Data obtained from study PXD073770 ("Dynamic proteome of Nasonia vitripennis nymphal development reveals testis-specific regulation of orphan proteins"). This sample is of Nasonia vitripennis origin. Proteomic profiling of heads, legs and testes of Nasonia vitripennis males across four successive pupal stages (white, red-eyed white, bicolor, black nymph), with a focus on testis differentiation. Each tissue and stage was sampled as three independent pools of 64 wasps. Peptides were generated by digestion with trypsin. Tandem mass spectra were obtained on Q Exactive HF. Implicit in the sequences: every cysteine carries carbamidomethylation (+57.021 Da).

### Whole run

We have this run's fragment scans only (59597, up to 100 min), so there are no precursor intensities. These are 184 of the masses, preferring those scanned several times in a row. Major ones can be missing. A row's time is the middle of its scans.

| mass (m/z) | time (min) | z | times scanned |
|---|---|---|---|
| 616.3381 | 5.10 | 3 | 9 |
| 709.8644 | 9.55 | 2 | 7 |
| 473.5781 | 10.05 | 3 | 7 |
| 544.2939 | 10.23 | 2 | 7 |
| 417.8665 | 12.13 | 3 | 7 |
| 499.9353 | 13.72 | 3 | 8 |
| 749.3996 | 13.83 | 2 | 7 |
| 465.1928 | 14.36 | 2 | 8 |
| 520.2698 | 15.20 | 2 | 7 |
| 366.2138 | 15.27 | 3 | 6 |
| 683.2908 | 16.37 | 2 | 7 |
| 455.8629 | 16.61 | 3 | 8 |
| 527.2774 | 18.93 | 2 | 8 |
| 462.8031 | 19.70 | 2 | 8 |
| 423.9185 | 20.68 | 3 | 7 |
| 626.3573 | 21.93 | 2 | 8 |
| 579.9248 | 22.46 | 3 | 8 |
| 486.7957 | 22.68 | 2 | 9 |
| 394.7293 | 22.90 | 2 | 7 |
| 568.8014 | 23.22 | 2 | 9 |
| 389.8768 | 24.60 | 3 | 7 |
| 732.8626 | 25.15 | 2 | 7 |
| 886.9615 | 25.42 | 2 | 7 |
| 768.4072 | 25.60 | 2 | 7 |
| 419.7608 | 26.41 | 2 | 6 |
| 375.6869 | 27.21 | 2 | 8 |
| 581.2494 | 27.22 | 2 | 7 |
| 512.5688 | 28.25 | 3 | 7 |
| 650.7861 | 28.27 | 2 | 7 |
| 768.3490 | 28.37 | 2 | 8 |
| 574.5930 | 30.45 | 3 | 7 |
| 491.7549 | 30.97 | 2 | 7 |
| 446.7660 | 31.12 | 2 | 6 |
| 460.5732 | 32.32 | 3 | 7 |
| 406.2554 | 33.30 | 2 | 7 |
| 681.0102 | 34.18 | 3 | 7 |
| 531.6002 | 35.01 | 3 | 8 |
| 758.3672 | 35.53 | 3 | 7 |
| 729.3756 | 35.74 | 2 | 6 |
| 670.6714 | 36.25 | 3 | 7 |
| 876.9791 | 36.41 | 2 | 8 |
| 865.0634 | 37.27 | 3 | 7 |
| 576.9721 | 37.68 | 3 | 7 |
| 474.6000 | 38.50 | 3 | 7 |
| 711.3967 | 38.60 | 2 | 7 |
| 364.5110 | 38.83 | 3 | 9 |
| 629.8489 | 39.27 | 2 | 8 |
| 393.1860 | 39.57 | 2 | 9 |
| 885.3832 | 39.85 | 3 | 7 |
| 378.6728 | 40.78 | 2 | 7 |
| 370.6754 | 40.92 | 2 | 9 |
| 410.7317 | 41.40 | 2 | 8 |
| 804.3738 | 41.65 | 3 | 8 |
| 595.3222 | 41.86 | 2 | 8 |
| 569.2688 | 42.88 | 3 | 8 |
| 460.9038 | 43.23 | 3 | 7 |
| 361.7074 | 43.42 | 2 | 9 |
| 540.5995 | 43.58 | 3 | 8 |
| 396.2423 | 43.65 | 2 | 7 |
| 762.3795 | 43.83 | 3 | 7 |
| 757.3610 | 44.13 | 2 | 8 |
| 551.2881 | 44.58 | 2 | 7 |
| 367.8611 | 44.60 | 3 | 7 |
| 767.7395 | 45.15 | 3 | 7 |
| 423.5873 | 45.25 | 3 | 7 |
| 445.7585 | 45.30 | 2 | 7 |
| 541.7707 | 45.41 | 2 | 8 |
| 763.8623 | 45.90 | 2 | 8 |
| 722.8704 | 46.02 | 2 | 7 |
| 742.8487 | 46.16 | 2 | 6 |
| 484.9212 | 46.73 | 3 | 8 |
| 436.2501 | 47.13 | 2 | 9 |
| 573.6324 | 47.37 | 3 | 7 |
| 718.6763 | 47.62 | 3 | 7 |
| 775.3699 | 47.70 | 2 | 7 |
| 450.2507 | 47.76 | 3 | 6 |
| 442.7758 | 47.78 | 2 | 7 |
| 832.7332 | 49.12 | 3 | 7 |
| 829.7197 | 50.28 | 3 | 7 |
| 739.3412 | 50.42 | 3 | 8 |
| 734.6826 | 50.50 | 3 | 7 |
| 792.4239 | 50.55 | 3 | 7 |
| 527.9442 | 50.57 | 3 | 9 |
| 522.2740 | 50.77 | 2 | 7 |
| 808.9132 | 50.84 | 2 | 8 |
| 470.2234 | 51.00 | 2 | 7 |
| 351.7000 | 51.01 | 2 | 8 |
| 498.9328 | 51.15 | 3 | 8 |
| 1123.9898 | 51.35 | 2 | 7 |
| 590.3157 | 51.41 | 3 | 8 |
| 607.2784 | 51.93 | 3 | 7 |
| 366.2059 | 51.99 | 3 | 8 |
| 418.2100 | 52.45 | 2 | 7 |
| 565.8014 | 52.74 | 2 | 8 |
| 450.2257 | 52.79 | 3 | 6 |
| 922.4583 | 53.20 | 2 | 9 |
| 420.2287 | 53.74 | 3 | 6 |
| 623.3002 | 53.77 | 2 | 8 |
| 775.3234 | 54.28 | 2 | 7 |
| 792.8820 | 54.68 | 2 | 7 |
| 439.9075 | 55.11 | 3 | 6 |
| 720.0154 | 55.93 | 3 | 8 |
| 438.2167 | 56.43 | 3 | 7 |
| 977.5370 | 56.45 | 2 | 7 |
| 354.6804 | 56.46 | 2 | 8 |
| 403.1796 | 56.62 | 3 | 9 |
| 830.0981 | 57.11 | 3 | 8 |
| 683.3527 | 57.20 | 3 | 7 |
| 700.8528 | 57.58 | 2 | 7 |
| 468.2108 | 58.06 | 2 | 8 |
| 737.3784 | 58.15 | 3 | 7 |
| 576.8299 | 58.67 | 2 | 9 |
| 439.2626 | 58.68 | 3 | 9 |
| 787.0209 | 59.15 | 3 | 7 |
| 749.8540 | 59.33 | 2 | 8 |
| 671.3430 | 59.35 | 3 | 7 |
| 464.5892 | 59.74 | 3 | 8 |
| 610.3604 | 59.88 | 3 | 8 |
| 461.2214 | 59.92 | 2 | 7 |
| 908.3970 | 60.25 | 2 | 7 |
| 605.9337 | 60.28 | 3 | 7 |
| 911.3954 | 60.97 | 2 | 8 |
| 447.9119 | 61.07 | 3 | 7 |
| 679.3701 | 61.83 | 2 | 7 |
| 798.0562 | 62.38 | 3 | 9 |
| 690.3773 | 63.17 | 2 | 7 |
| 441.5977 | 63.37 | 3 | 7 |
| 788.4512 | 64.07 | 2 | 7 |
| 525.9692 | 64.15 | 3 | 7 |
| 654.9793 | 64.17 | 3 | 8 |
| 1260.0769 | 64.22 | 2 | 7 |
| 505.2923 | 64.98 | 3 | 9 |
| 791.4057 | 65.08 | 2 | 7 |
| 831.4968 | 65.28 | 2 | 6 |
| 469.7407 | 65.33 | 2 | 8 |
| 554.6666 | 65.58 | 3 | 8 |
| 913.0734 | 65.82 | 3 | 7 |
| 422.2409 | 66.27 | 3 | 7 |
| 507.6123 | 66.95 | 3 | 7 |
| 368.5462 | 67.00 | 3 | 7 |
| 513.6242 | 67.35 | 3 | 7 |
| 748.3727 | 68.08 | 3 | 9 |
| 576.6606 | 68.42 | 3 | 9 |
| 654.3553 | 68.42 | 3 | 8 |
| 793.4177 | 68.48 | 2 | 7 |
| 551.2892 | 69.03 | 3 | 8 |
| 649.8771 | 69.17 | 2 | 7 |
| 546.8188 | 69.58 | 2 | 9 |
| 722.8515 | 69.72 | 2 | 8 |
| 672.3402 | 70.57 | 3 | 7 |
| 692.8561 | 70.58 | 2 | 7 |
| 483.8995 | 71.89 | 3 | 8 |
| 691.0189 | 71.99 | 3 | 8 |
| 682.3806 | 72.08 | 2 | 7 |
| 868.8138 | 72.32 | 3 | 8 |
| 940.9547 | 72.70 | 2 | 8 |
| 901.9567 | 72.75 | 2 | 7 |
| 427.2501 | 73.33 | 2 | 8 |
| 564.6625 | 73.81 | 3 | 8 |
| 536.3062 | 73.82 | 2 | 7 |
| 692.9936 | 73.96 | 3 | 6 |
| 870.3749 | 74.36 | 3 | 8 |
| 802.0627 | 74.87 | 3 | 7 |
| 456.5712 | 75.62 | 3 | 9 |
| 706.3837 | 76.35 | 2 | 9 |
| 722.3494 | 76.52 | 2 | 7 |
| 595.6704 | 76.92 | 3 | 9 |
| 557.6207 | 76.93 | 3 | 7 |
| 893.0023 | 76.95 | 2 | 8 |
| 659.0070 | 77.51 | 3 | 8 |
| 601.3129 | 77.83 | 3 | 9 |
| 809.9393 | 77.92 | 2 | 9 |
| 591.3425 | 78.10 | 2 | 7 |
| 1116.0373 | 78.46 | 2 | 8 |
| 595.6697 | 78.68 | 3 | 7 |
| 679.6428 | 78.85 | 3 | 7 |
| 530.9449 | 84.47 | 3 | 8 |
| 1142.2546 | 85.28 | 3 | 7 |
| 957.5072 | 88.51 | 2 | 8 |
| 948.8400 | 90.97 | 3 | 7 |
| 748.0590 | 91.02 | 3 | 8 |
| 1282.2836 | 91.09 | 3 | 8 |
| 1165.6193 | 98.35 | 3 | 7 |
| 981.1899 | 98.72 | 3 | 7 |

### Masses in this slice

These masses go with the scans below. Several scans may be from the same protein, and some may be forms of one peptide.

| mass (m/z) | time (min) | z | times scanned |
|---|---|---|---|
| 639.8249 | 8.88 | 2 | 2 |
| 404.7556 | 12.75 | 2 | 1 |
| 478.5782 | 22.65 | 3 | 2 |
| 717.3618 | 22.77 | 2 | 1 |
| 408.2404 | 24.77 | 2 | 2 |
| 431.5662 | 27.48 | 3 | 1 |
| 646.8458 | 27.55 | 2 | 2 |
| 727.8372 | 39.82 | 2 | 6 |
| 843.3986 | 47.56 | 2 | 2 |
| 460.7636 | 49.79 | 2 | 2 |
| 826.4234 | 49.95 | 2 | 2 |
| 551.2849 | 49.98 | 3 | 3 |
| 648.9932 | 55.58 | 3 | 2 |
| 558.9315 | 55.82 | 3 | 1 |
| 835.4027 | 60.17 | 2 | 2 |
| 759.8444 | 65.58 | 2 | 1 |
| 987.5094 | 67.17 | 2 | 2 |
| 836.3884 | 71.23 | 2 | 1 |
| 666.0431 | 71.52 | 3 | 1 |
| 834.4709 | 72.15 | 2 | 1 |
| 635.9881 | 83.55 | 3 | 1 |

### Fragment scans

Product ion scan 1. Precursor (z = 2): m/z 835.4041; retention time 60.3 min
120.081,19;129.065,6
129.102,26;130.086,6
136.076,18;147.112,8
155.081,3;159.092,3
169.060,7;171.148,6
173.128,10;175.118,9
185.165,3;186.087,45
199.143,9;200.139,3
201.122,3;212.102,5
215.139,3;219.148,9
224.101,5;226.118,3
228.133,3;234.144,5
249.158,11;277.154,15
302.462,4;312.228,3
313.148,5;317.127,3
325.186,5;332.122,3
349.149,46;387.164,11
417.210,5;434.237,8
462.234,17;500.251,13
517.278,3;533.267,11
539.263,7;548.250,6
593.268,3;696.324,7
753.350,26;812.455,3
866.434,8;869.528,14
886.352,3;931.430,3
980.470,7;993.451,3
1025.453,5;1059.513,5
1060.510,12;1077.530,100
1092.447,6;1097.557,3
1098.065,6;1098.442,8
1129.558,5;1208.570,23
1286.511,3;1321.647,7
Ions assigned: 147.112: y1 +K, 533.267: y5, 696.324: y6 +Y, 753.350: y7 +G, 866.434: y8 +I, 980.470: y9 +N, 1077.530: y10 +P, 539.263: y10++, 1208.570: y11 +M, 1321.647: y12 +L, 186.087: b2 +GQ, 349.149: b3 +Y, 462.234: b4 +L, 593.268: b5 +M, 129.102: y1-H2O, 130.086: y1-NH3, 1059.513: y10-H2O, 1060.510: y10-NH3, 169.060: b2-NH3, 332.122: b3-NH3, 434.237: a4, 200.139: internal NI-CO, 212.102: internal PN, 228.133: internal NI, 249.158: internal YL-CO, 277.154: internal YL, 325.186: internal PNI, 387.164: internal GSNQ, 136.076: immonium Y
Assignment: GQYLMPNIGYGSNQK (firm)
Protein: 60S ribosomal protein L32 (100115795, K7J204)

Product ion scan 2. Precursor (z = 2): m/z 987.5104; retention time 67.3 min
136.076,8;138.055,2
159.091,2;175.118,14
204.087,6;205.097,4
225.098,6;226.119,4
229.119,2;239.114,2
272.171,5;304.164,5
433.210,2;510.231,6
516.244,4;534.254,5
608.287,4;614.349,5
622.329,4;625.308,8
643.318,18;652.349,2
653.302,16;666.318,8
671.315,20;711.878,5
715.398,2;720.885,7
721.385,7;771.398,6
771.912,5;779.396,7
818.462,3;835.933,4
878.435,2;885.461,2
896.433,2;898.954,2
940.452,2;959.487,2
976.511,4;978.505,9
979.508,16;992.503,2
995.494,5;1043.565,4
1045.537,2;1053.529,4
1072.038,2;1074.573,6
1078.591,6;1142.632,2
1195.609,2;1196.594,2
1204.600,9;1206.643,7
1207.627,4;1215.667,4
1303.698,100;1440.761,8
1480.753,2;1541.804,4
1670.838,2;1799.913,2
Ions assigned: 175.118: y1 +R, 510.231: y4 +GYD, 666.318: y6 +GV, 779.396: y7 +L, 979.508: y9 +SI, 1078.591: y10 +V, 1206.643: y11 +Q, 1303.698: y12 +P, 652.349: y12++, 1440.761: y13 +H, 720.885: y13++, 1541.804: y14 +T, 771.398: y14++, 1670.838: y15 +E, 835.933: y15++, 885.461: y16++ +V, 205.097: b2 +GF, 304.164: b3 +V, 433.210: b4 +E, 534.254: b5 +T, 671.315: b6 +H, 896.433: b8 +PQ, 995.494: b9 +V, 1195.609: b11 +SI, 1799.913: b17, 711.878: y13-H2O++, 516.244: b5-H2O, 653.302: b6-H2O, 643.318: a6, 978.505: p-H2O++, 226.119: internal PQ, 229.119: internal VE, 239.114: internal TH, 136.076: immonium Y, 721.385: y13++ iso1
Assignment: GFVETHPQVSILGVGYDR (firm)
Protein: Hypoxia up-regulated protein 1 (A0A7M7H442)

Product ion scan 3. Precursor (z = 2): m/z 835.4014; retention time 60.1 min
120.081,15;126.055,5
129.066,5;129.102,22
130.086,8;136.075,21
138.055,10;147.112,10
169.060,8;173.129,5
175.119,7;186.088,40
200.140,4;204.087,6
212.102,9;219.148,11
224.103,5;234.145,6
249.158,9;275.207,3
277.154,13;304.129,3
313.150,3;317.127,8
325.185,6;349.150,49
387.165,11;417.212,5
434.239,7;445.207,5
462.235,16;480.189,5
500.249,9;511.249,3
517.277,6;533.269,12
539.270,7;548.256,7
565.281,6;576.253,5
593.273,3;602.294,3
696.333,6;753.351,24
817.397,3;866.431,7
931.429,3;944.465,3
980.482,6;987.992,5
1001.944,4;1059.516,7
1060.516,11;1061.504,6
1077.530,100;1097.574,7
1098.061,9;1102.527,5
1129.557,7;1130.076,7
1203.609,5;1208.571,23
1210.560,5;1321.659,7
Same precursor as scan 1 and at about the same time. Shared peaks include scan 1's y6, y7, y8, y9, y10, y10++, y11 and y12.
Ions assigned: 147.112: y1 +K, 533.269: y5, 696.333: y6 +Y, 753.351: y7 +G, 866.431: y8 +I, 980.482: y9 +N, 1077.530: y10 +P, 539.270: y10++, 1208.571: y11 +M, 1321.659: y12 +L, 186.088: b2 +GQ, 349.150: b3 +Y, 462.235: b4 +L, 593.273: b5 +M, 129.102: y1-H2O, 130.086: y1-NH3, 1059.516: y10-H2O, 1060.516: y10-NH3, 169.060: b2-NH3, 445.207: b4-NH3, 576.253: b5-NH3, 434.239: a4, 565.281: a5, 212.102: internal PN, 249.158: internal YL-CO, 277.154: internal YL, 325.185: internal PNI, 387.165: internal GSNQ, 602.294: internal PNIGYG, 136.075: immonium Y
Assignment: GQYLMPNIGYGSNQK (firm)
Protein: 60S ribosomal protein L32 (100115795, K7J204)

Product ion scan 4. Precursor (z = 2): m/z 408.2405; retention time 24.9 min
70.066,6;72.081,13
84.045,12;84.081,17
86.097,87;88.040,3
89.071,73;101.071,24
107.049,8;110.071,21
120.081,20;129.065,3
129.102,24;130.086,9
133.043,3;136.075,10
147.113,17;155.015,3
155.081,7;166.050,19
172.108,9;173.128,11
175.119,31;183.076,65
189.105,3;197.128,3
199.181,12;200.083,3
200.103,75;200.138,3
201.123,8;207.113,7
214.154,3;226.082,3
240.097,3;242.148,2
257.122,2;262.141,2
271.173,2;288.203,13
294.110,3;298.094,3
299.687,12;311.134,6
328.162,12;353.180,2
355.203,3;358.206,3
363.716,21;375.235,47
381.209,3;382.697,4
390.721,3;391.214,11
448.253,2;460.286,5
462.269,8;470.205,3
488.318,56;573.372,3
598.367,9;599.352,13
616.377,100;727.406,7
Ions assigned: 175.119: y1 +R, 288.203: y2 +I, 375.235: y3 +S, 488.318: y4 +L, 616.377: y5 +Q, 200.103: b2 +AQ, 328.162: b3 +Q, 271.173: y2-NH3, 358.206: y3-NH3, 598.367: y5-H2O, 599.352: y5-NH3, 299.687: y5-H2O++, 727.406: y6-NH3, 363.716: y6-H2O++, 183.076: b2-NH3, 311.134: b3-NH3, 172.108: a2, 173.128: internal LS-CO, 201.123: internal LS, 214.154: internal QL-CO, 242.148: internal QL, 257.122: internal QQ, 84.045: immonium Q-NH3, 86.097: immonium L/I, 101.071: immonium Q
Assignment: AQQLSIR (firm)
Protein: 60S ribosomal protein L32 (100115795, K7J204)

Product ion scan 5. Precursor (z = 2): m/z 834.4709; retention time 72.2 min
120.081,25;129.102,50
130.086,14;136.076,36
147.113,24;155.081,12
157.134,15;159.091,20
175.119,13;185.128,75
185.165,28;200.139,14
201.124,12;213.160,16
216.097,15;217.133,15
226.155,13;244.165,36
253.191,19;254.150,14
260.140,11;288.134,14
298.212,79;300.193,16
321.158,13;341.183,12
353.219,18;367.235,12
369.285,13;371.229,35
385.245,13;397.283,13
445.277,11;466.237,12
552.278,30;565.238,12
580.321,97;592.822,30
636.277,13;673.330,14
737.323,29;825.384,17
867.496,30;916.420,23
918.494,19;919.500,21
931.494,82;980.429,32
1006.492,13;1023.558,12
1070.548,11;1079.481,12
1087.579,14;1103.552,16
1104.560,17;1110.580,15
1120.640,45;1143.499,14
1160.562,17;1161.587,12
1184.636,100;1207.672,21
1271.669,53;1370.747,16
Ions assigned: 147.113: y1 +K, 445.277: y4 +ALN, 931.494: y8, 1087.579: y10 +GV, 1184.636: y11 +P, 592.822: y11++, 1271.669: y12 +S, 1370.747: y13 +V, 185.128: b2 +IA, 298.212: b3 +I, 397.283: b4 +V, 1110.580: b11, 129.102: y1-H2O, 130.086: y1-NH3, 867.496: y8-CH4SO, 1070.548: y10-NH3, 1120.640: y11-CH4SO, 1207.672: y12-CH4SO, 157.134: a2, 369.285: a4, 254.150: internal PGV, 300.193: internal IVS, 341.183: internal VSPG, 371.229: internal AIVS
Assignment: IAIVSPGVPM[Oxidation]EIALNK (firm)
Protein: Hypoxia up-regulated protein 1 (A0A7M7H442)
Likely interfering peptide: LVDSPCCIVTSQYGWTANM[Oxidation]ER, 3+, precursor 835.04. Ions: 175.119: y1, 213.160: b2, 565.238: y4, 636.277: y5, 737.323: y6, 980.429: y8

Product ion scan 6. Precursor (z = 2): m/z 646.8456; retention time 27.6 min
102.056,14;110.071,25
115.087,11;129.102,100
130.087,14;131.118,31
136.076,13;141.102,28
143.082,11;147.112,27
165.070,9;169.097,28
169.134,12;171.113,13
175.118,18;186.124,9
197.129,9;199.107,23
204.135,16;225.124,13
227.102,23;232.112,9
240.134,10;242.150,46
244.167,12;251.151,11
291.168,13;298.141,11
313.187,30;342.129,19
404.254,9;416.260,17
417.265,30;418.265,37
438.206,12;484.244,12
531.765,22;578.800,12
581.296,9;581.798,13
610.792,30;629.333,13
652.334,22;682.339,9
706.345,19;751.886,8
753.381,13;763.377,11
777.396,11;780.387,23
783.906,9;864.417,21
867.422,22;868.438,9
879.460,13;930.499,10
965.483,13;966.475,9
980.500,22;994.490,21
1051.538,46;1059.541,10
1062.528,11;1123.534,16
Ions assigned: 147.112: y1 +K, 404.254: y3 +KE, 682.339: y5 +YD, 753.381: y6 +A, 867.422: y7 +N, 980.500: y8 +L, 1051.538: y9 +A, 242.150: b2 +LQ, 313.187: b3 +A, 129.102: y1-H2O, 130.087: y1-NH3, 581.296: y10-H2O++, 225.124: b2-NH3, 102.056: immonium E, 136.076: immonium Y, 581.798: y10-H2O++ iso1
Assignment: LQALNAYDKEK (firm)
Protein: Hypoxia up-regulated protein 1 (A0A7M7H442)
Likely interfering peptide: APEDVQTIM[Oxidation]SGK, 2+, precursor 646.31. Ions: 169.097: b2, 204.135: y2, 291.168: y3, 298.141: b3, 652.334: y6, 780.387: y7, 879.460: y8, 994.490: y9, 1123.534: y10

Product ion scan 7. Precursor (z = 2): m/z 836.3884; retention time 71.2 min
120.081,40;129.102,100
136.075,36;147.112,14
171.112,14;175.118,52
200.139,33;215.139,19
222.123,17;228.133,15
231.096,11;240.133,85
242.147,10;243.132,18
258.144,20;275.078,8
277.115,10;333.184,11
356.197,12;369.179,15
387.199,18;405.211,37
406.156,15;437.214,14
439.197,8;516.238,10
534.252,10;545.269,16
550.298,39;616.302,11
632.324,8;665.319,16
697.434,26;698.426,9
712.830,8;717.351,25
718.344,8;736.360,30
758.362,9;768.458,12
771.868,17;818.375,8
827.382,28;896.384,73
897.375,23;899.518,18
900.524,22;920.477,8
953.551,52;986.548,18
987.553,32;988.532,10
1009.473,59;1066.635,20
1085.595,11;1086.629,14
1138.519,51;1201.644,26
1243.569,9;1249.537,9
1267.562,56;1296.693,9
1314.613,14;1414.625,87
Ions assigned: 175.118: y1 +R, 437.214: y3 +FD, 550.298: y4 +L, 665.319: y5 +D, 736.360: y6 +A, 896.384: y7 +C, 1009.473: y8 +L, 1138.519: y9 +E, 1267.562: y10 +E, 1414.625: y11 +F, 771.868: y12++ +K, 258.144: b2 +EK, 405.211: b3 +F, 534.252: b4 +E, 718.344: y6-H2O, 1249.537: y10-H2O, 240.133: b2-H2O, 387.199: b3-H2O, 516.238: b4-H2O, 758.362: b6-H2O, 827.382: p-H2O++, 215.139: internal EL-CO, 243.132: internal EL, 277.115: internal FE, 120.081: immonium F
Assignment: EKFEELCADLFDR (firm)
Protein: Hypoxia up-regulated protein 1 (A0A7M7H442)

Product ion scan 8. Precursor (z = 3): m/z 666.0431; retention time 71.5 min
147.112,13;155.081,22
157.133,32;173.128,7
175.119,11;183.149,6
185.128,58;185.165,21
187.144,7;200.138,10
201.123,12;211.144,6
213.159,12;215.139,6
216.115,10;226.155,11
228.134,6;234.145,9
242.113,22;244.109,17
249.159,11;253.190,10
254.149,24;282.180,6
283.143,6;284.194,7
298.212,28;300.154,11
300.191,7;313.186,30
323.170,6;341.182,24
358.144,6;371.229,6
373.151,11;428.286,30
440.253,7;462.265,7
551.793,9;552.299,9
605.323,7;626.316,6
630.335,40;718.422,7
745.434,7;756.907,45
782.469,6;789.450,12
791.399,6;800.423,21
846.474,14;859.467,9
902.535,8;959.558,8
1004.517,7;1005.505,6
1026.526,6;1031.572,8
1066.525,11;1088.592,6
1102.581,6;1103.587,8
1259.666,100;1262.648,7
Compared with scan 5, the neutral mass is about 328.18 Da heavier. Shared peaks include that scan's b2, b3 and y1. Shifted by that mass, divided by the ion's charge: scan 5's y8 to 1259.666 (y11 here), y11++ to 756.907 (y14++ here).
Ions assigned: 147.112: y1 +K, 234.145: y2 +S, 605.323: y5 +NKE, 789.450: y7 +AL, 902.535: y8 +I, 1031.572: y9 +E, 1259.666: y11 +PM, 630.335: y11++, 756.907: y14++ +PGV, 800.423: y15++ +S, 185.128: b2 +IA, 298.212: b3 +I, 157.133: a2, 155.081: internal PG, 185.165: internal IV-CO, 200.138: internal LN-CO, 213.159: internal IV, 228.134: internal LN, 242.113: internal SPG, 254.149: internal PGV, 282.180: internal IVS-H2O, 284.194: internal AIV, 300.191: internal IVS, 341.182: internal VSPG, 358.144: internal PME, 371.229: internal AIVS
Assignment: IAIVSPGVPMEIALNKESK (firm)
Protein: Hypoxia up-regulated protein 1 (A0A7M7H442)

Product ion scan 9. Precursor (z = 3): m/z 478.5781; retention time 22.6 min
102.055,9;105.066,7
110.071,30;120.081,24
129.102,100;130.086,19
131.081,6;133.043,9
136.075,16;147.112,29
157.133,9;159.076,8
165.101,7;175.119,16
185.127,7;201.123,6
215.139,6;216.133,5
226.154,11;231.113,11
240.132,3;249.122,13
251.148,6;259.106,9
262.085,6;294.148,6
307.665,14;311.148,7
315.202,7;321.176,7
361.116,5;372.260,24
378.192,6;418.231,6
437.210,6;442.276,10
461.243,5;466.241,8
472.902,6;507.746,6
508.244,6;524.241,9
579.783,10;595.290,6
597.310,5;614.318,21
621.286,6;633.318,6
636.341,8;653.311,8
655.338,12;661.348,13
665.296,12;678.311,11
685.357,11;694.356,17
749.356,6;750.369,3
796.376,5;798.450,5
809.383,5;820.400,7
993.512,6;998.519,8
Ions assigned: 147.112: y1 +K, 321.176: y3 +SS, 614.318: y6 +HGV, 307.665: y6++, 685.357: y7 +A, 798.450: y8 +I, 998.519: y10 +AE, 579.783: y11++ +C, 653.311: y12++ +F, 749.356: b6, 820.400: b7 +A, 507.746: b9++ +HG, 129.102: y1-H2O, 130.086: y1-NH3, 216.133: y2-H2O, 597.310: y6-NH3, 472.902: p-NH3+++, 361.116: internal CAE, 102.055: immonium E, 110.071: immonium H, 120.081: immonium F, 133.043: immonium C(cam), 508.244: b9++ iso1
Assignment: KFCAEIAHGVSSK (firm)
Protein: 60S ribosomal protein L32 (100115795, K7J204)

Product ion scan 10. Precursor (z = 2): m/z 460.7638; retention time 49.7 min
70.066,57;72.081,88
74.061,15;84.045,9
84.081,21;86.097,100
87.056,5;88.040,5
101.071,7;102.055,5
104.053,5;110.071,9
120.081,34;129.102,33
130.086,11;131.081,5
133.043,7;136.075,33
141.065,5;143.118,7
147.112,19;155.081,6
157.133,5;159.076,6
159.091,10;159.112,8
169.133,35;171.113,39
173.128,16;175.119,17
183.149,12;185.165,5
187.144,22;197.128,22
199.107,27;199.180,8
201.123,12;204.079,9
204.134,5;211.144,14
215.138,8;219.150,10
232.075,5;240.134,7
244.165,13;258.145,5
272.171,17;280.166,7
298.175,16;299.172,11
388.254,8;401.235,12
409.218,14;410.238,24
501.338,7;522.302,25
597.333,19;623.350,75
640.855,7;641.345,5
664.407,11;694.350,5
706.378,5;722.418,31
Ions assigned: 175.119: y1 +R, 409.218: y3 +SF, 522.302: y4 +I, 623.350: y5 +T, 722.418: y6 +V, 410.238: y7++ +P, 199.107: b2 +TP, 298.175: b3 +V, 401.235: y7-H2O++, 280.166: b3-H2O, 74.061: a1, 171.113: a2, 169.133: internal PV-CO, 173.128: internal VT-CO, 187.144: internal TI-CO, 197.128: internal PV, 201.123: internal VT, 215.138: internal TI, 70.066: immonium P, 72.081: immonium V, 86.097: immonium L/I, 120.081: immonium F
Assignment: TPVTISFR (firm)
Protein: Hypoxia up-regulated protein 1 (A0A7M7H442)

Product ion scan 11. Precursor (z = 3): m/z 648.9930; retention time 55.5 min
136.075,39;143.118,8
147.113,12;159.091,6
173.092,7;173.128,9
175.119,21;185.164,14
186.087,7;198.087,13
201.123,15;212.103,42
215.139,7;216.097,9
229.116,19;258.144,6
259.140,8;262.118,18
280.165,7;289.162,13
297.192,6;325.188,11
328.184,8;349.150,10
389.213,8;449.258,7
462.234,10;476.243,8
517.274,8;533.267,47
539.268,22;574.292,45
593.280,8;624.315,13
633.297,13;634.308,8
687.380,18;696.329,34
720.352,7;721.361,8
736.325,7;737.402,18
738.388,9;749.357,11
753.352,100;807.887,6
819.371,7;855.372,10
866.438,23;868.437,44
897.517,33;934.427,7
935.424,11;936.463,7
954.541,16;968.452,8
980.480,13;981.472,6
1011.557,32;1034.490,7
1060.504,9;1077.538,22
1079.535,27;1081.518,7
Relative to scan 1, the neutral mass is about 275.16 Da heavier. The peaks in common include scan 1's y1, y5, y6, y7, y8, y9, y10 and y10++. Moved by the same mass: that scan's b3 to 624.315 (b5 here), b4 to 737.402 (b6 here), b5 to 868.437 (b7 here).
Ions assigned: 147.113: y1 +K, 389.213: y3 +NQ, 476.243: y4 +S, 533.267: y5 +G, 696.329: y6 +Y, 753.352: y7 +G, 866.438: y8 +I, 980.480: y9 +N, 1077.538: y10 +P, 539.268: y10++, 624.315: b5, 737.402: b6 +L, 868.437: b7 +M, 1079.535: b9 +PN, 258.144: y2-NH3, 736.325: y7-NH3, 1060.504: y10-NH3, 259.140: b2-NH3, 186.087: internal GQ, 212.103: internal PN, 325.188: internal PNI, 349.150: internal GQY, 462.234: internal GQYL, 136.075: immonium Y
Assignment: FKGQYLMPNIGYGSNQK (firm)
Protein: 60S ribosomal protein L32 (100115795, K7J204)

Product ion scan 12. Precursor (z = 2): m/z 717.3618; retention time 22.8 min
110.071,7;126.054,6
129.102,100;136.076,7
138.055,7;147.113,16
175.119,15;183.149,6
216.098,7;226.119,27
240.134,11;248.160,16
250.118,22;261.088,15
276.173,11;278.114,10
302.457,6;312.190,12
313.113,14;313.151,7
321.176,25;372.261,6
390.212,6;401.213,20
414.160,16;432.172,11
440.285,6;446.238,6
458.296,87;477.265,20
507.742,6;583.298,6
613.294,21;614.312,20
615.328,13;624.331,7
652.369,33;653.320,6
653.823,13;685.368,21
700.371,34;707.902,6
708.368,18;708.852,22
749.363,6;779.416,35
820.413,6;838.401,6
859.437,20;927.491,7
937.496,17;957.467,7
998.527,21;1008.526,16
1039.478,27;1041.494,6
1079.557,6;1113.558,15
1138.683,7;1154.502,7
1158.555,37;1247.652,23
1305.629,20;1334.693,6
Same neutral mass as scan 9, in a different charge state and at about the same time. Shared peaks include that scan's b6, b7, b9++, y1, y3, y7, y10 and y12++.
Ions assigned: 147.113: y1 +K, 321.176: y3 +SS, 477.265: y5 +GV, 685.368: y7 +AH, 927.491: y9 +EI, 998.527: y10 +A, 1158.555: y11 +C, 1305.629: y12 +F, 653.320: y12++, 276.173: b2 +KF, 749.363: b6, 820.413: b7 +A, 957.467: b8 +H, 507.742: b9++ +G, 1113.558: b10 +V, 129.102: y1-H2O, 708.368: p-H2O++, 708.852: p-NH3++, 110.071: immonium H
Assignment: KFCAEIAHGVSSK (firm)
Protein: 60S ribosomal protein L32 (100115795, K7J204)

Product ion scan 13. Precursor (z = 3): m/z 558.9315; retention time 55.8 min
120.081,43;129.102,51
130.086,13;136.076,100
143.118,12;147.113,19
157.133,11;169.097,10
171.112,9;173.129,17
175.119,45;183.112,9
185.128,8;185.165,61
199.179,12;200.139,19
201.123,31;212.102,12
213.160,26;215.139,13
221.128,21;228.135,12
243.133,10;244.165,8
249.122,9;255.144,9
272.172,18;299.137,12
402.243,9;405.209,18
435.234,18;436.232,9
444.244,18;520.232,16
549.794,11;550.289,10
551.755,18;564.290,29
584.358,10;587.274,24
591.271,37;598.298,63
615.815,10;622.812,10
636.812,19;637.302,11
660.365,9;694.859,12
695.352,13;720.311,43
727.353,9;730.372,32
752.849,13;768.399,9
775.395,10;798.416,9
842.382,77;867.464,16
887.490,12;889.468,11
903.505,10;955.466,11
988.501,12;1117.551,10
Ions assigned: 175.119: y1 +R, 405.209: y3 +TE, 520.232: y4 +D, 591.271: y5 +A, 720.311: y6 +E, 564.290: b4, 727.353: b5 +Y, 842.382: b6 +D, 955.466: b7 +I, 120.081: immonium F, 136.076: immonium Y
Assignment: RFPYYDIEADTER (firm)
Protein: Hypoxia up-regulated protein 1 (A0A7M7H442)

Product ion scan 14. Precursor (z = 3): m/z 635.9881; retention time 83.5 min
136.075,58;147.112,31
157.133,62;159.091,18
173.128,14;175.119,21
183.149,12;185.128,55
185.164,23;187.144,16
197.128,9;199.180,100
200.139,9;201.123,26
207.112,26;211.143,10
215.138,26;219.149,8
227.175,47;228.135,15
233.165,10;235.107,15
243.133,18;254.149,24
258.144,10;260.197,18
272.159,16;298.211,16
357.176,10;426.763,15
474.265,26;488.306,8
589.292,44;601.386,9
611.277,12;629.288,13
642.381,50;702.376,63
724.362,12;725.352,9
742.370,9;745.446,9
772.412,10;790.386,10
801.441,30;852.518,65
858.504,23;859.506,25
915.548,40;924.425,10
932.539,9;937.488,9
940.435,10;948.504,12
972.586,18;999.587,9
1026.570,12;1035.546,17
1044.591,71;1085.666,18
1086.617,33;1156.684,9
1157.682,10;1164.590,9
Ions assigned: 147.112: y1 +K, 474.265: y4 +AQQ, 589.292: y5 +D, 702.376: y6 +I, 801.441: y7 +V, 948.504: y8 +F, 1035.546: y9 +S, 1164.590: y10 +E, 629.288: b6, 742.370: b7 +L, 258.144: y2-NH3, 611.277: b6-H2O, 724.362: b7-H2O, 940.435: b9-H2O, 254.149: internal SAL-H2O, 272.159: internal SAL, 357.176: internal NLE
Assignment: ESALNNLESFVIDAQQK (firm)
Protein: Hypoxia up-regulated protein 1 (A0A7M7H442)
Likely interfering peptide: LLEGGSLLDIIK, 2+, precursor 635.89. Ions: 227.175: b2, 260.197: y2, 488.306: y4, 601.386: y5, 915.548: y9, 1044.591: y10

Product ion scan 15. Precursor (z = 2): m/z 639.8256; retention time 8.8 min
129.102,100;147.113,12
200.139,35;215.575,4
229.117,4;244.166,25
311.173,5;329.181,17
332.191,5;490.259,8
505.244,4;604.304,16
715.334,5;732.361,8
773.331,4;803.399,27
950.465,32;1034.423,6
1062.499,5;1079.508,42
Ions assigned: 147.113: y1 +K, 332.191: y3 +GQ, 490.259: y5 +SA, 604.304: y6 +N, 732.361: y7 +Q, 803.399: y8 +A, 950.465: y9 +F, 1079.508: y10 +E, 200.139: b2 +AK, 329.181: b3 +E, 129.102: y1-H2O, 715.334: y7-NH3, 311.173: b3-H2O
Assignment: AKEFAQNSAGQK (firm)
Protein: Hypoxia up-regulated protein 1 (A0A7M7H442)

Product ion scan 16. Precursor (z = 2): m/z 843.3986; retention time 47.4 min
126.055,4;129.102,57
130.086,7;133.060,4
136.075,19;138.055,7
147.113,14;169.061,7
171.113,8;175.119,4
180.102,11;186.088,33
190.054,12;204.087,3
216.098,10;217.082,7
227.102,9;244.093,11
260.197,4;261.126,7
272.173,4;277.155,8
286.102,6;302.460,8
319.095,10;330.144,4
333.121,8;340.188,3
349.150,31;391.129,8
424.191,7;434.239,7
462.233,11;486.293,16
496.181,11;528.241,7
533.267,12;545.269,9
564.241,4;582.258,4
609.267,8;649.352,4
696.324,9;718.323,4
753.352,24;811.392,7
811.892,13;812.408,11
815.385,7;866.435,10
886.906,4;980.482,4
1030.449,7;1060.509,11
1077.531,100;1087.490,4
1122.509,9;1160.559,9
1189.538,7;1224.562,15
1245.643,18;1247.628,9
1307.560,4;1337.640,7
Against scan 1, this peptide measures about 15.99 Da heavier. The peaks in common include that scan's b4, y1, y5, y6, y7, y8, y9 and y10. Moved by the same mass: that scan's b5 to 609.267, y11 to 1224.562, y12 to 1337.640.
Ions assigned: 147.113: y1 +K, 533.267: y5, 696.324: y6 +Y, 753.352: y7 +G, 866.435: y8 +I, 980.482: y9 +N, 1077.531: y10 +P, 1224.562: y11 +M[Oxidation], 1337.640: y12 +L, 186.088: b2 +GQ, 349.150: b3 +Y, 462.233: b4 +L, 609.267: b5 +M[Oxidation], 129.102: y1-H2O, 130.086: y1-NH3, 1060.509: y10-NH3, 169.061: b2-NH3, 545.269: b5-CH4SO, 434.239: a4, 171.113: internal IG, 261.126: internal LM[Oxidation], 277.155: internal YL, 424.191: internal YLM[Oxidation], 136.075: immonium Y
Assignment: GQYLM[Oxidation]PNIGYGSNQK (firm)
Protein: 60S ribosomal protein L32 (100115795, K7J204)

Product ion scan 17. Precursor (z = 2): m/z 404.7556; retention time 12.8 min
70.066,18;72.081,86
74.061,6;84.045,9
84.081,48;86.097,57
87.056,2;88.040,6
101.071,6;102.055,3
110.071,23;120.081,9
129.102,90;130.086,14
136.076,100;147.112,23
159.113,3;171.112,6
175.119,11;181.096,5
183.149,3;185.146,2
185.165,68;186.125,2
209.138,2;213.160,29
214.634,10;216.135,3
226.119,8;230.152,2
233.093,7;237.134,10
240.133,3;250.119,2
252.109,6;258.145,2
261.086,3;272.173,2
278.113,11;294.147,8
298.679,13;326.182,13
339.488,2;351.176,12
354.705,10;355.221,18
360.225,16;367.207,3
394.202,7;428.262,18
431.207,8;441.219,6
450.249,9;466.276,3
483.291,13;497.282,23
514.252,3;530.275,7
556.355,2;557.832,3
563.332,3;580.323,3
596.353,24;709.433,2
Ions assigned: 147.112: y1 +K, 360.225: y3 +NV, 497.282: y4 +H, 596.353: y5 +V, 298.679: y5++, 709.433: y6 +L, 355.221: y6++, 213.160: b2 +VL, 563.332: b5 +VHN, 129.102: y1-H2O, 130.086: y1-NH3, 185.165: a2, 209.138: internal VH-CO, 237.134: internal VH, 252.109: internal HN, 351.176: internal VHN, 450.249: internal VHNV, 72.081: immonium V, 84.081: immonium K-NH3, 86.097: immonium L/I, 87.056: immonium N, 110.071: immonium H
Assignment: VLVHNVK (firm)
Protein: 60S ribosomal protein L32 (100115795, K7J204)

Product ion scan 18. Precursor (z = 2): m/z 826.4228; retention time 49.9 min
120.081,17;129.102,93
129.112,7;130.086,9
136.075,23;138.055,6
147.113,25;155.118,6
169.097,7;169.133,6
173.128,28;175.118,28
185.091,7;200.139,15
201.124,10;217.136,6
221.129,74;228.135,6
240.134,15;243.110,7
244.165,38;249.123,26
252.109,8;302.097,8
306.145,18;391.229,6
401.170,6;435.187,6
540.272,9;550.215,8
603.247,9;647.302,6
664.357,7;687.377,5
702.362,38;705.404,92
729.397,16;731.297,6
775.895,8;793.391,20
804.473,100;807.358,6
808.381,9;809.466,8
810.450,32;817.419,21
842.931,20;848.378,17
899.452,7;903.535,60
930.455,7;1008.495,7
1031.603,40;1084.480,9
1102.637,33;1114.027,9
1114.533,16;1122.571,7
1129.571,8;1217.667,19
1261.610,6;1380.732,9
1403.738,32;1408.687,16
Ions assigned: 147.113: y1 +K, 244.165: y2 +P, 391.229: y3 +F, 705.404: y6 +GTR, 804.473: y7 +V, 903.535: y8 +V, 1031.603: y9 +Q, 1102.637: y10 +A, 1217.667: y11 +D, 1403.738: y13 +GE, 702.362: y13++, 775.895: y14++ +F, 249.123: b2 +TF, 306.145: b3 +G, 435.187: b4 +E, 550.215: b5 +D, 848.378: b8 +AQV, 1261.610: b12, 1408.687: b13 +F, 129.102: y1-H2O, 130.086: y1-NH3, 603.247: b6-H2O, 731.297: b7-H2O, 221.129: a2, 817.419: p-H2O++, 200.139: internal QV-CO, 228.135: internal QV, 302.097: internal GED, 120.081: immonium F, 129.112: immonium R
Assignment: TFGEDAQVVGTRFPK (firm)
Protein: Hypoxia up-regulated protein 1 (A0A7M7H442)

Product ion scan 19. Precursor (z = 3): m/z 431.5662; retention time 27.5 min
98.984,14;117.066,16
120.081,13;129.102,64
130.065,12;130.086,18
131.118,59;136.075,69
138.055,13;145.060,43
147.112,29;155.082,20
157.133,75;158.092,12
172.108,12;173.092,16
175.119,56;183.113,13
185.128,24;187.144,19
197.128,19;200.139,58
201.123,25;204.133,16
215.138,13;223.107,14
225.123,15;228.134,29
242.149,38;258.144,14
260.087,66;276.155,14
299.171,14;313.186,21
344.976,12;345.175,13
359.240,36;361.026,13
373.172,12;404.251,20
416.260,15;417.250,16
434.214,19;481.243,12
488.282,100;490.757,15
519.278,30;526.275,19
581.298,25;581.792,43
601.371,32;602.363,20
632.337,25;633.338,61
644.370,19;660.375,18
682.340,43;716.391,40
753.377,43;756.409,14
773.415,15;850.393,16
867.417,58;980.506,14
Same neutral mass as scan 6, in a different charge state and at about the same time. The peaks in common include scan 6's b2, b3, y1, y3, y5, y6, y7 and y8.
Ions assigned: 147.112: y1 +K, 276.155: y2 +E, 404.251: y3 +K, 519.278: y4 +D, 682.340: y5 +Y, 753.377: y6 +A, 867.417: y7 +N, 434.214: y7++, 980.506: y8 +L, 490.757: y8++, 526.275: y9++ +A, 242.149: b2 +LQ, 313.186: b3 +A, 129.102: y1-H2O, 130.086: y1-NH3, 258.144: y2-H2O, 850.393: y7-NH3, 581.298: y10-H2O++, 581.792: y10-NH3++, 225.123: b2-NH3, 756.409: b7-H2O, 299.171: internal ALN, 373.172: internal DKE, 136.075: immonium Y
Assignment: LQALNAYDKEK (firm)
Protein: Hypoxia up-regulated protein 1 (A0A7M7H442)

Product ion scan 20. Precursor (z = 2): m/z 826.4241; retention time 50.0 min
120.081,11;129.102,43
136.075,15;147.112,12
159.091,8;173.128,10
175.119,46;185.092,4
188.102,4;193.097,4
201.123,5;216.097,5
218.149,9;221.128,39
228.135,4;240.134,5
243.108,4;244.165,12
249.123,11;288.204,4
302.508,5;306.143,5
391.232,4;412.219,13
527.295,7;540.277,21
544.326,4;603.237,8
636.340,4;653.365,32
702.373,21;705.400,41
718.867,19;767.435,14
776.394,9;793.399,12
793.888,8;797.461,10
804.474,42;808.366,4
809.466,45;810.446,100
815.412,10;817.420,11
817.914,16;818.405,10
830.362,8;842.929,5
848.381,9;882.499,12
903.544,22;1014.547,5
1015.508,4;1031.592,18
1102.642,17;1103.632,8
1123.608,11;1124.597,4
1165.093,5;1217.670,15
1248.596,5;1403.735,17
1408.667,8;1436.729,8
Same precursor as scan 18 and at about the same time. Recurring here: that scan's y6, y7, y8, y9, y10, y11, y13 and y13++.
Ions assigned: 147.112: y1 +K, 244.165: y2 +P, 391.232: y3 +F, 705.400: y6 +GTR, 804.474: y7 +V, 903.544: y8 +V, 1031.592: y9 +Q, 1102.642: y10 +A, 1217.670: y11 +D, 1403.735: y13 +GE, 702.373: y13++, 249.123: b2 +TF, 306.143: b3 +G, 848.381: b8, 1408.667: b13, 129.102: y1-H2O, 603.237: b6-H2O, 830.362: b8-H2O, 221.128: a2, 817.420: p-H2O++, 817.914: p-NH3++, 120.081: immonium F
Assignment: TFGEDAQVVGTRFPK (firm)
Protein: Hypoxia up-regulated protein 1 (A0A7M7H442)

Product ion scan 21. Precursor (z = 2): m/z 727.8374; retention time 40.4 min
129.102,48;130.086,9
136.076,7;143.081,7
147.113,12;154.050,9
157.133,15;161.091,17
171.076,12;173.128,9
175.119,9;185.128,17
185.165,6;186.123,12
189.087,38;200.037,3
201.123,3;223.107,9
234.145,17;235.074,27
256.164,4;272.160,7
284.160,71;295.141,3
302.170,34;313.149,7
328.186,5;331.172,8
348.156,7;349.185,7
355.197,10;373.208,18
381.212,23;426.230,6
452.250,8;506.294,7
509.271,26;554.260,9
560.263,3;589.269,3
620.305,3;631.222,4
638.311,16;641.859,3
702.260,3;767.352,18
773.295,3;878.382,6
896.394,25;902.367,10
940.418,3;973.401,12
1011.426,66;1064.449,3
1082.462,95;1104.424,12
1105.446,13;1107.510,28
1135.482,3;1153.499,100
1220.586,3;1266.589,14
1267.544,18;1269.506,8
Ions assigned: 147.113: y1 +K, 234.145: y2 +S, 381.212: y3 +F, 452.250: y4 +A, 509.271: y5 +G, 638.311: y6 +E, 767.352: y7 +E, 896.394: y8 +E, 1011.426: y9 +D, 1082.462: y10 +A, 1153.499: y11 +A, 1266.589: y12 +I, 189.087: b2 +TS, 302.170: b3 +I, 373.208: b4 +A, 129.102: y1-H2O, 130.086: y1-NH3, 620.305: y6-H2O, 878.382: y8-H2O, 1064.449: y10-H2O, 1135.482: y11-H2O, 171.076: b2-H2O, 284.160: b3-H2O, 355.197: b4-H2O, 426.230: b5-H2O, 161.091: a2, 143.081: internal AA, 157.133: internal IA-CO, 173.128: internal SI-CO, 185.128: internal IA, 201.123: internal SI, 256.164: internal IAA, 272.160: internal SIA
Assignment: TSIAADEEEGAFSK (firm)
Protein: Hypoxia up-regulated protein 1 (A0A7M7H442)

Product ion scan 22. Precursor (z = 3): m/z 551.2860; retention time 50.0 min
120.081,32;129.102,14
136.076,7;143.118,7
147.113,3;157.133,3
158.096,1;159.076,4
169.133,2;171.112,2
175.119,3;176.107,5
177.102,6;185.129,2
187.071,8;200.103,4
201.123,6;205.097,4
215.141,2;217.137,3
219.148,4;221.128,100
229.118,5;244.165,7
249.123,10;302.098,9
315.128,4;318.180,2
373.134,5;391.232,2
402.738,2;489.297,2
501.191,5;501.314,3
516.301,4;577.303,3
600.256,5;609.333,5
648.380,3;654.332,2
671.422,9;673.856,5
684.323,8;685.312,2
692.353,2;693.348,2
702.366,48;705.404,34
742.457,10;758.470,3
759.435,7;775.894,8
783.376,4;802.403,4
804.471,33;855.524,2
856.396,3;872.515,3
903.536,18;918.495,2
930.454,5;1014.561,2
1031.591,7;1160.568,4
Same neutral mass as scan 20, at another charge and at about the same time. Shared peaks include that scan's y1, y2, y3, y6, y7, y8, y9 and y13++.
Ions assigned: 147.113: y1 +K, 244.165: y2 +P, 391.232: y3 +F, 648.380: y5 +TR, 705.404: y6 +G, 804.471: y7 +V, 402.738: y7++, 903.536: y8 +V, 1031.591: y9 +Q, 516.301: y9++, 609.333: y11++ +DA, 673.856: y12++ +E, 702.366: y13++ +G, 775.894: y14++ +F, 249.123: b2 +TF, 129.102: y1-H2O, 1014.561: y9-NH3, 221.128: a2, 159.076: internal GT, 177.102: internal FG-CO, 187.071: internal GE, 200.103: internal AQ, 205.097: internal FG, 302.098: internal GED, 315.128: internal DAQ, 373.134: internal GEDA, 120.081: immonium F
Assignment: TFGEDAQVVGTRFPK (firm)
Protein: Hypoxia up-regulated protein 1 (A0A7M7H442)

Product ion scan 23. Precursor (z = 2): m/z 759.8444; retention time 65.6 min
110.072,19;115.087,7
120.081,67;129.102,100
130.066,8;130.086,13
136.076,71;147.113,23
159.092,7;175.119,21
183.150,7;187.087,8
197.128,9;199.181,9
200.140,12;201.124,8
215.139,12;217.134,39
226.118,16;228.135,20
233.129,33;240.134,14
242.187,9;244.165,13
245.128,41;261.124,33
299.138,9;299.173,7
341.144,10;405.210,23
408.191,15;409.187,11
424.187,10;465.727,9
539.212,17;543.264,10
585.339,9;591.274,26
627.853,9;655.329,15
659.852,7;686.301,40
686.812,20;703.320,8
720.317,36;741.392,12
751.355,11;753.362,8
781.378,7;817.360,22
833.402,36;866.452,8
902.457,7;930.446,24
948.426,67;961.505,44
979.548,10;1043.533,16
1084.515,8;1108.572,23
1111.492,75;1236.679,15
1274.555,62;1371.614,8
Against scan 13, this peptide measures about 156.10 Da lighter. Shared peaks include scan 13's y1, y3, y5 and y6. Shifted by that mass: that scan's b4 to 408.191 (b3 here).
Ions assigned: 175.119: y1 +R, 405.210: y3 +TE, 591.274: y5 +AD, 720.317: y6 +E, 833.402: y7 +I, 948.426: y8 +D, 1111.492: y9 +Y, 1274.555: y10 +Y, 1371.614: y11 +P, 245.128: b2 +FP, 408.191: b3 +Y, 217.134: a2, 233.129: internal PY-CO, 261.124: internal PY, 424.187: internal PYY, 539.212: internal PYYD, 120.081: immonium F, 136.076: immonium Y
Assignment: FPYYDIEADTER (firm)
Protein: Hypoxia up-regulated protein 1 (A0A7M7H442)

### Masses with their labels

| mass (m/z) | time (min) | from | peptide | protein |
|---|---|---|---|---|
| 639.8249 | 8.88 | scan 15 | AKEFAQNSAGQK | Hypoxia up-regulated protein 1 (A0A7M7H442) |
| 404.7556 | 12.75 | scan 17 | VLVHNVK | 60S ribosomal protein L32 (K7J204) |
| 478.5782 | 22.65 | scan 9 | KFCAEIAHGVSSK | 60S ribosomal protein L32 (K7J204) |
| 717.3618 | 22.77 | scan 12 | KFCAEIAHGVSSK | 60S ribosomal protein L32 (K7J204) |
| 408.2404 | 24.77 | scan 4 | AQQLSIR | 60S ribosomal protein L32 (K7J204) |
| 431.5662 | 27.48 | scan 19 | LQALNAYDKEK | Hypoxia up-regulated protein 1 (A0A7M7H442) |
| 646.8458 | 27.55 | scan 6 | LQALNAYDKEK | Hypoxia up-regulated protein 1 (A0A7M7H442) |
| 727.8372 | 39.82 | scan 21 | TSIAADEEEGAFSK | Hypoxia up-regulated protein 1 (A0A7M7H442) |
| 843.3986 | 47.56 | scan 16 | GQYLM[Oxidation]PNIGYGSNQK | 60S ribosomal protein L32 (K7J204) |
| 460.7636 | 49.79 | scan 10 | TPVTISFR | Hypoxia up-regulated protein 1 (A0A7M7H442) |
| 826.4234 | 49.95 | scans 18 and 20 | TFGEDAQVVGTRFPK | Hypoxia up-regulated protein 1 (A0A7M7H442) |
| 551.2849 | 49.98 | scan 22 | TFGEDAQVVGTRFPK | Hypoxia up-regulated protein 1 (A0A7M7H442) |
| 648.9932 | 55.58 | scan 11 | FKGQYLMPNIGYGSNQK | 60S ribosomal protein L32 (K7J204) |
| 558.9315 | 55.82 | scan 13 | RFPYYDIEADTER | Hypoxia up-regulated protein 1 (A0A7M7H442) |
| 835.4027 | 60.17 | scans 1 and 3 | GQYLMPNIGYGSNQK | 60S ribosomal protein L32 (K7J204) |
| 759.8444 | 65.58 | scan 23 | FPYYDIEADTER | Hypoxia up-regulated protein 1 (A0A7M7H442) |
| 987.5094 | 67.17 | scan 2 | GFVETHPQVSILGVGYDR | Hypoxia up-regulated protein 1 (A0A7M7H442) |
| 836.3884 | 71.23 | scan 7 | EKFEELCADLFDR | Hypoxia up-regulated protein 1 (A0A7M7H442) |
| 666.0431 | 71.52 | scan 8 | IAIVSPGVPMEIALNKESK | Hypoxia up-regulated protein 1 (A0A7M7H442) |
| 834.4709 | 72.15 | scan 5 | IAIVSPGVPM[Oxidation]EIALNK | Hypoxia up-regulated protein 1 (A0A7M7H442) |
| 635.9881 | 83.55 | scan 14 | ESALNNLESFVIDAQQK | Hypoxia up-regulated protein 1 (A0A7M7H442) |

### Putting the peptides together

- Scans 1, 3, 4, 9, 11, 12, 16 and 17: 5 peptides of 60S ribosomal protein L32 (100115795, K7J204). These scans cover residues 48-64, 76-82, 93-105 and 114-120 of its 134 residues.
- Scans 2, 5, 6, 7, 8, 10, 13, 14, 15, 18, 19, 20, 21, 22 and 23: 12 peptides of Hypoxia up-regulated protein 1 (A0A7M7H442). These scans cover residues 41-59, 62-69, 74-88, 113-125, 151-162, 248-265, 341-353, 554-567, 674-684 and 688-704 of its 938 residues.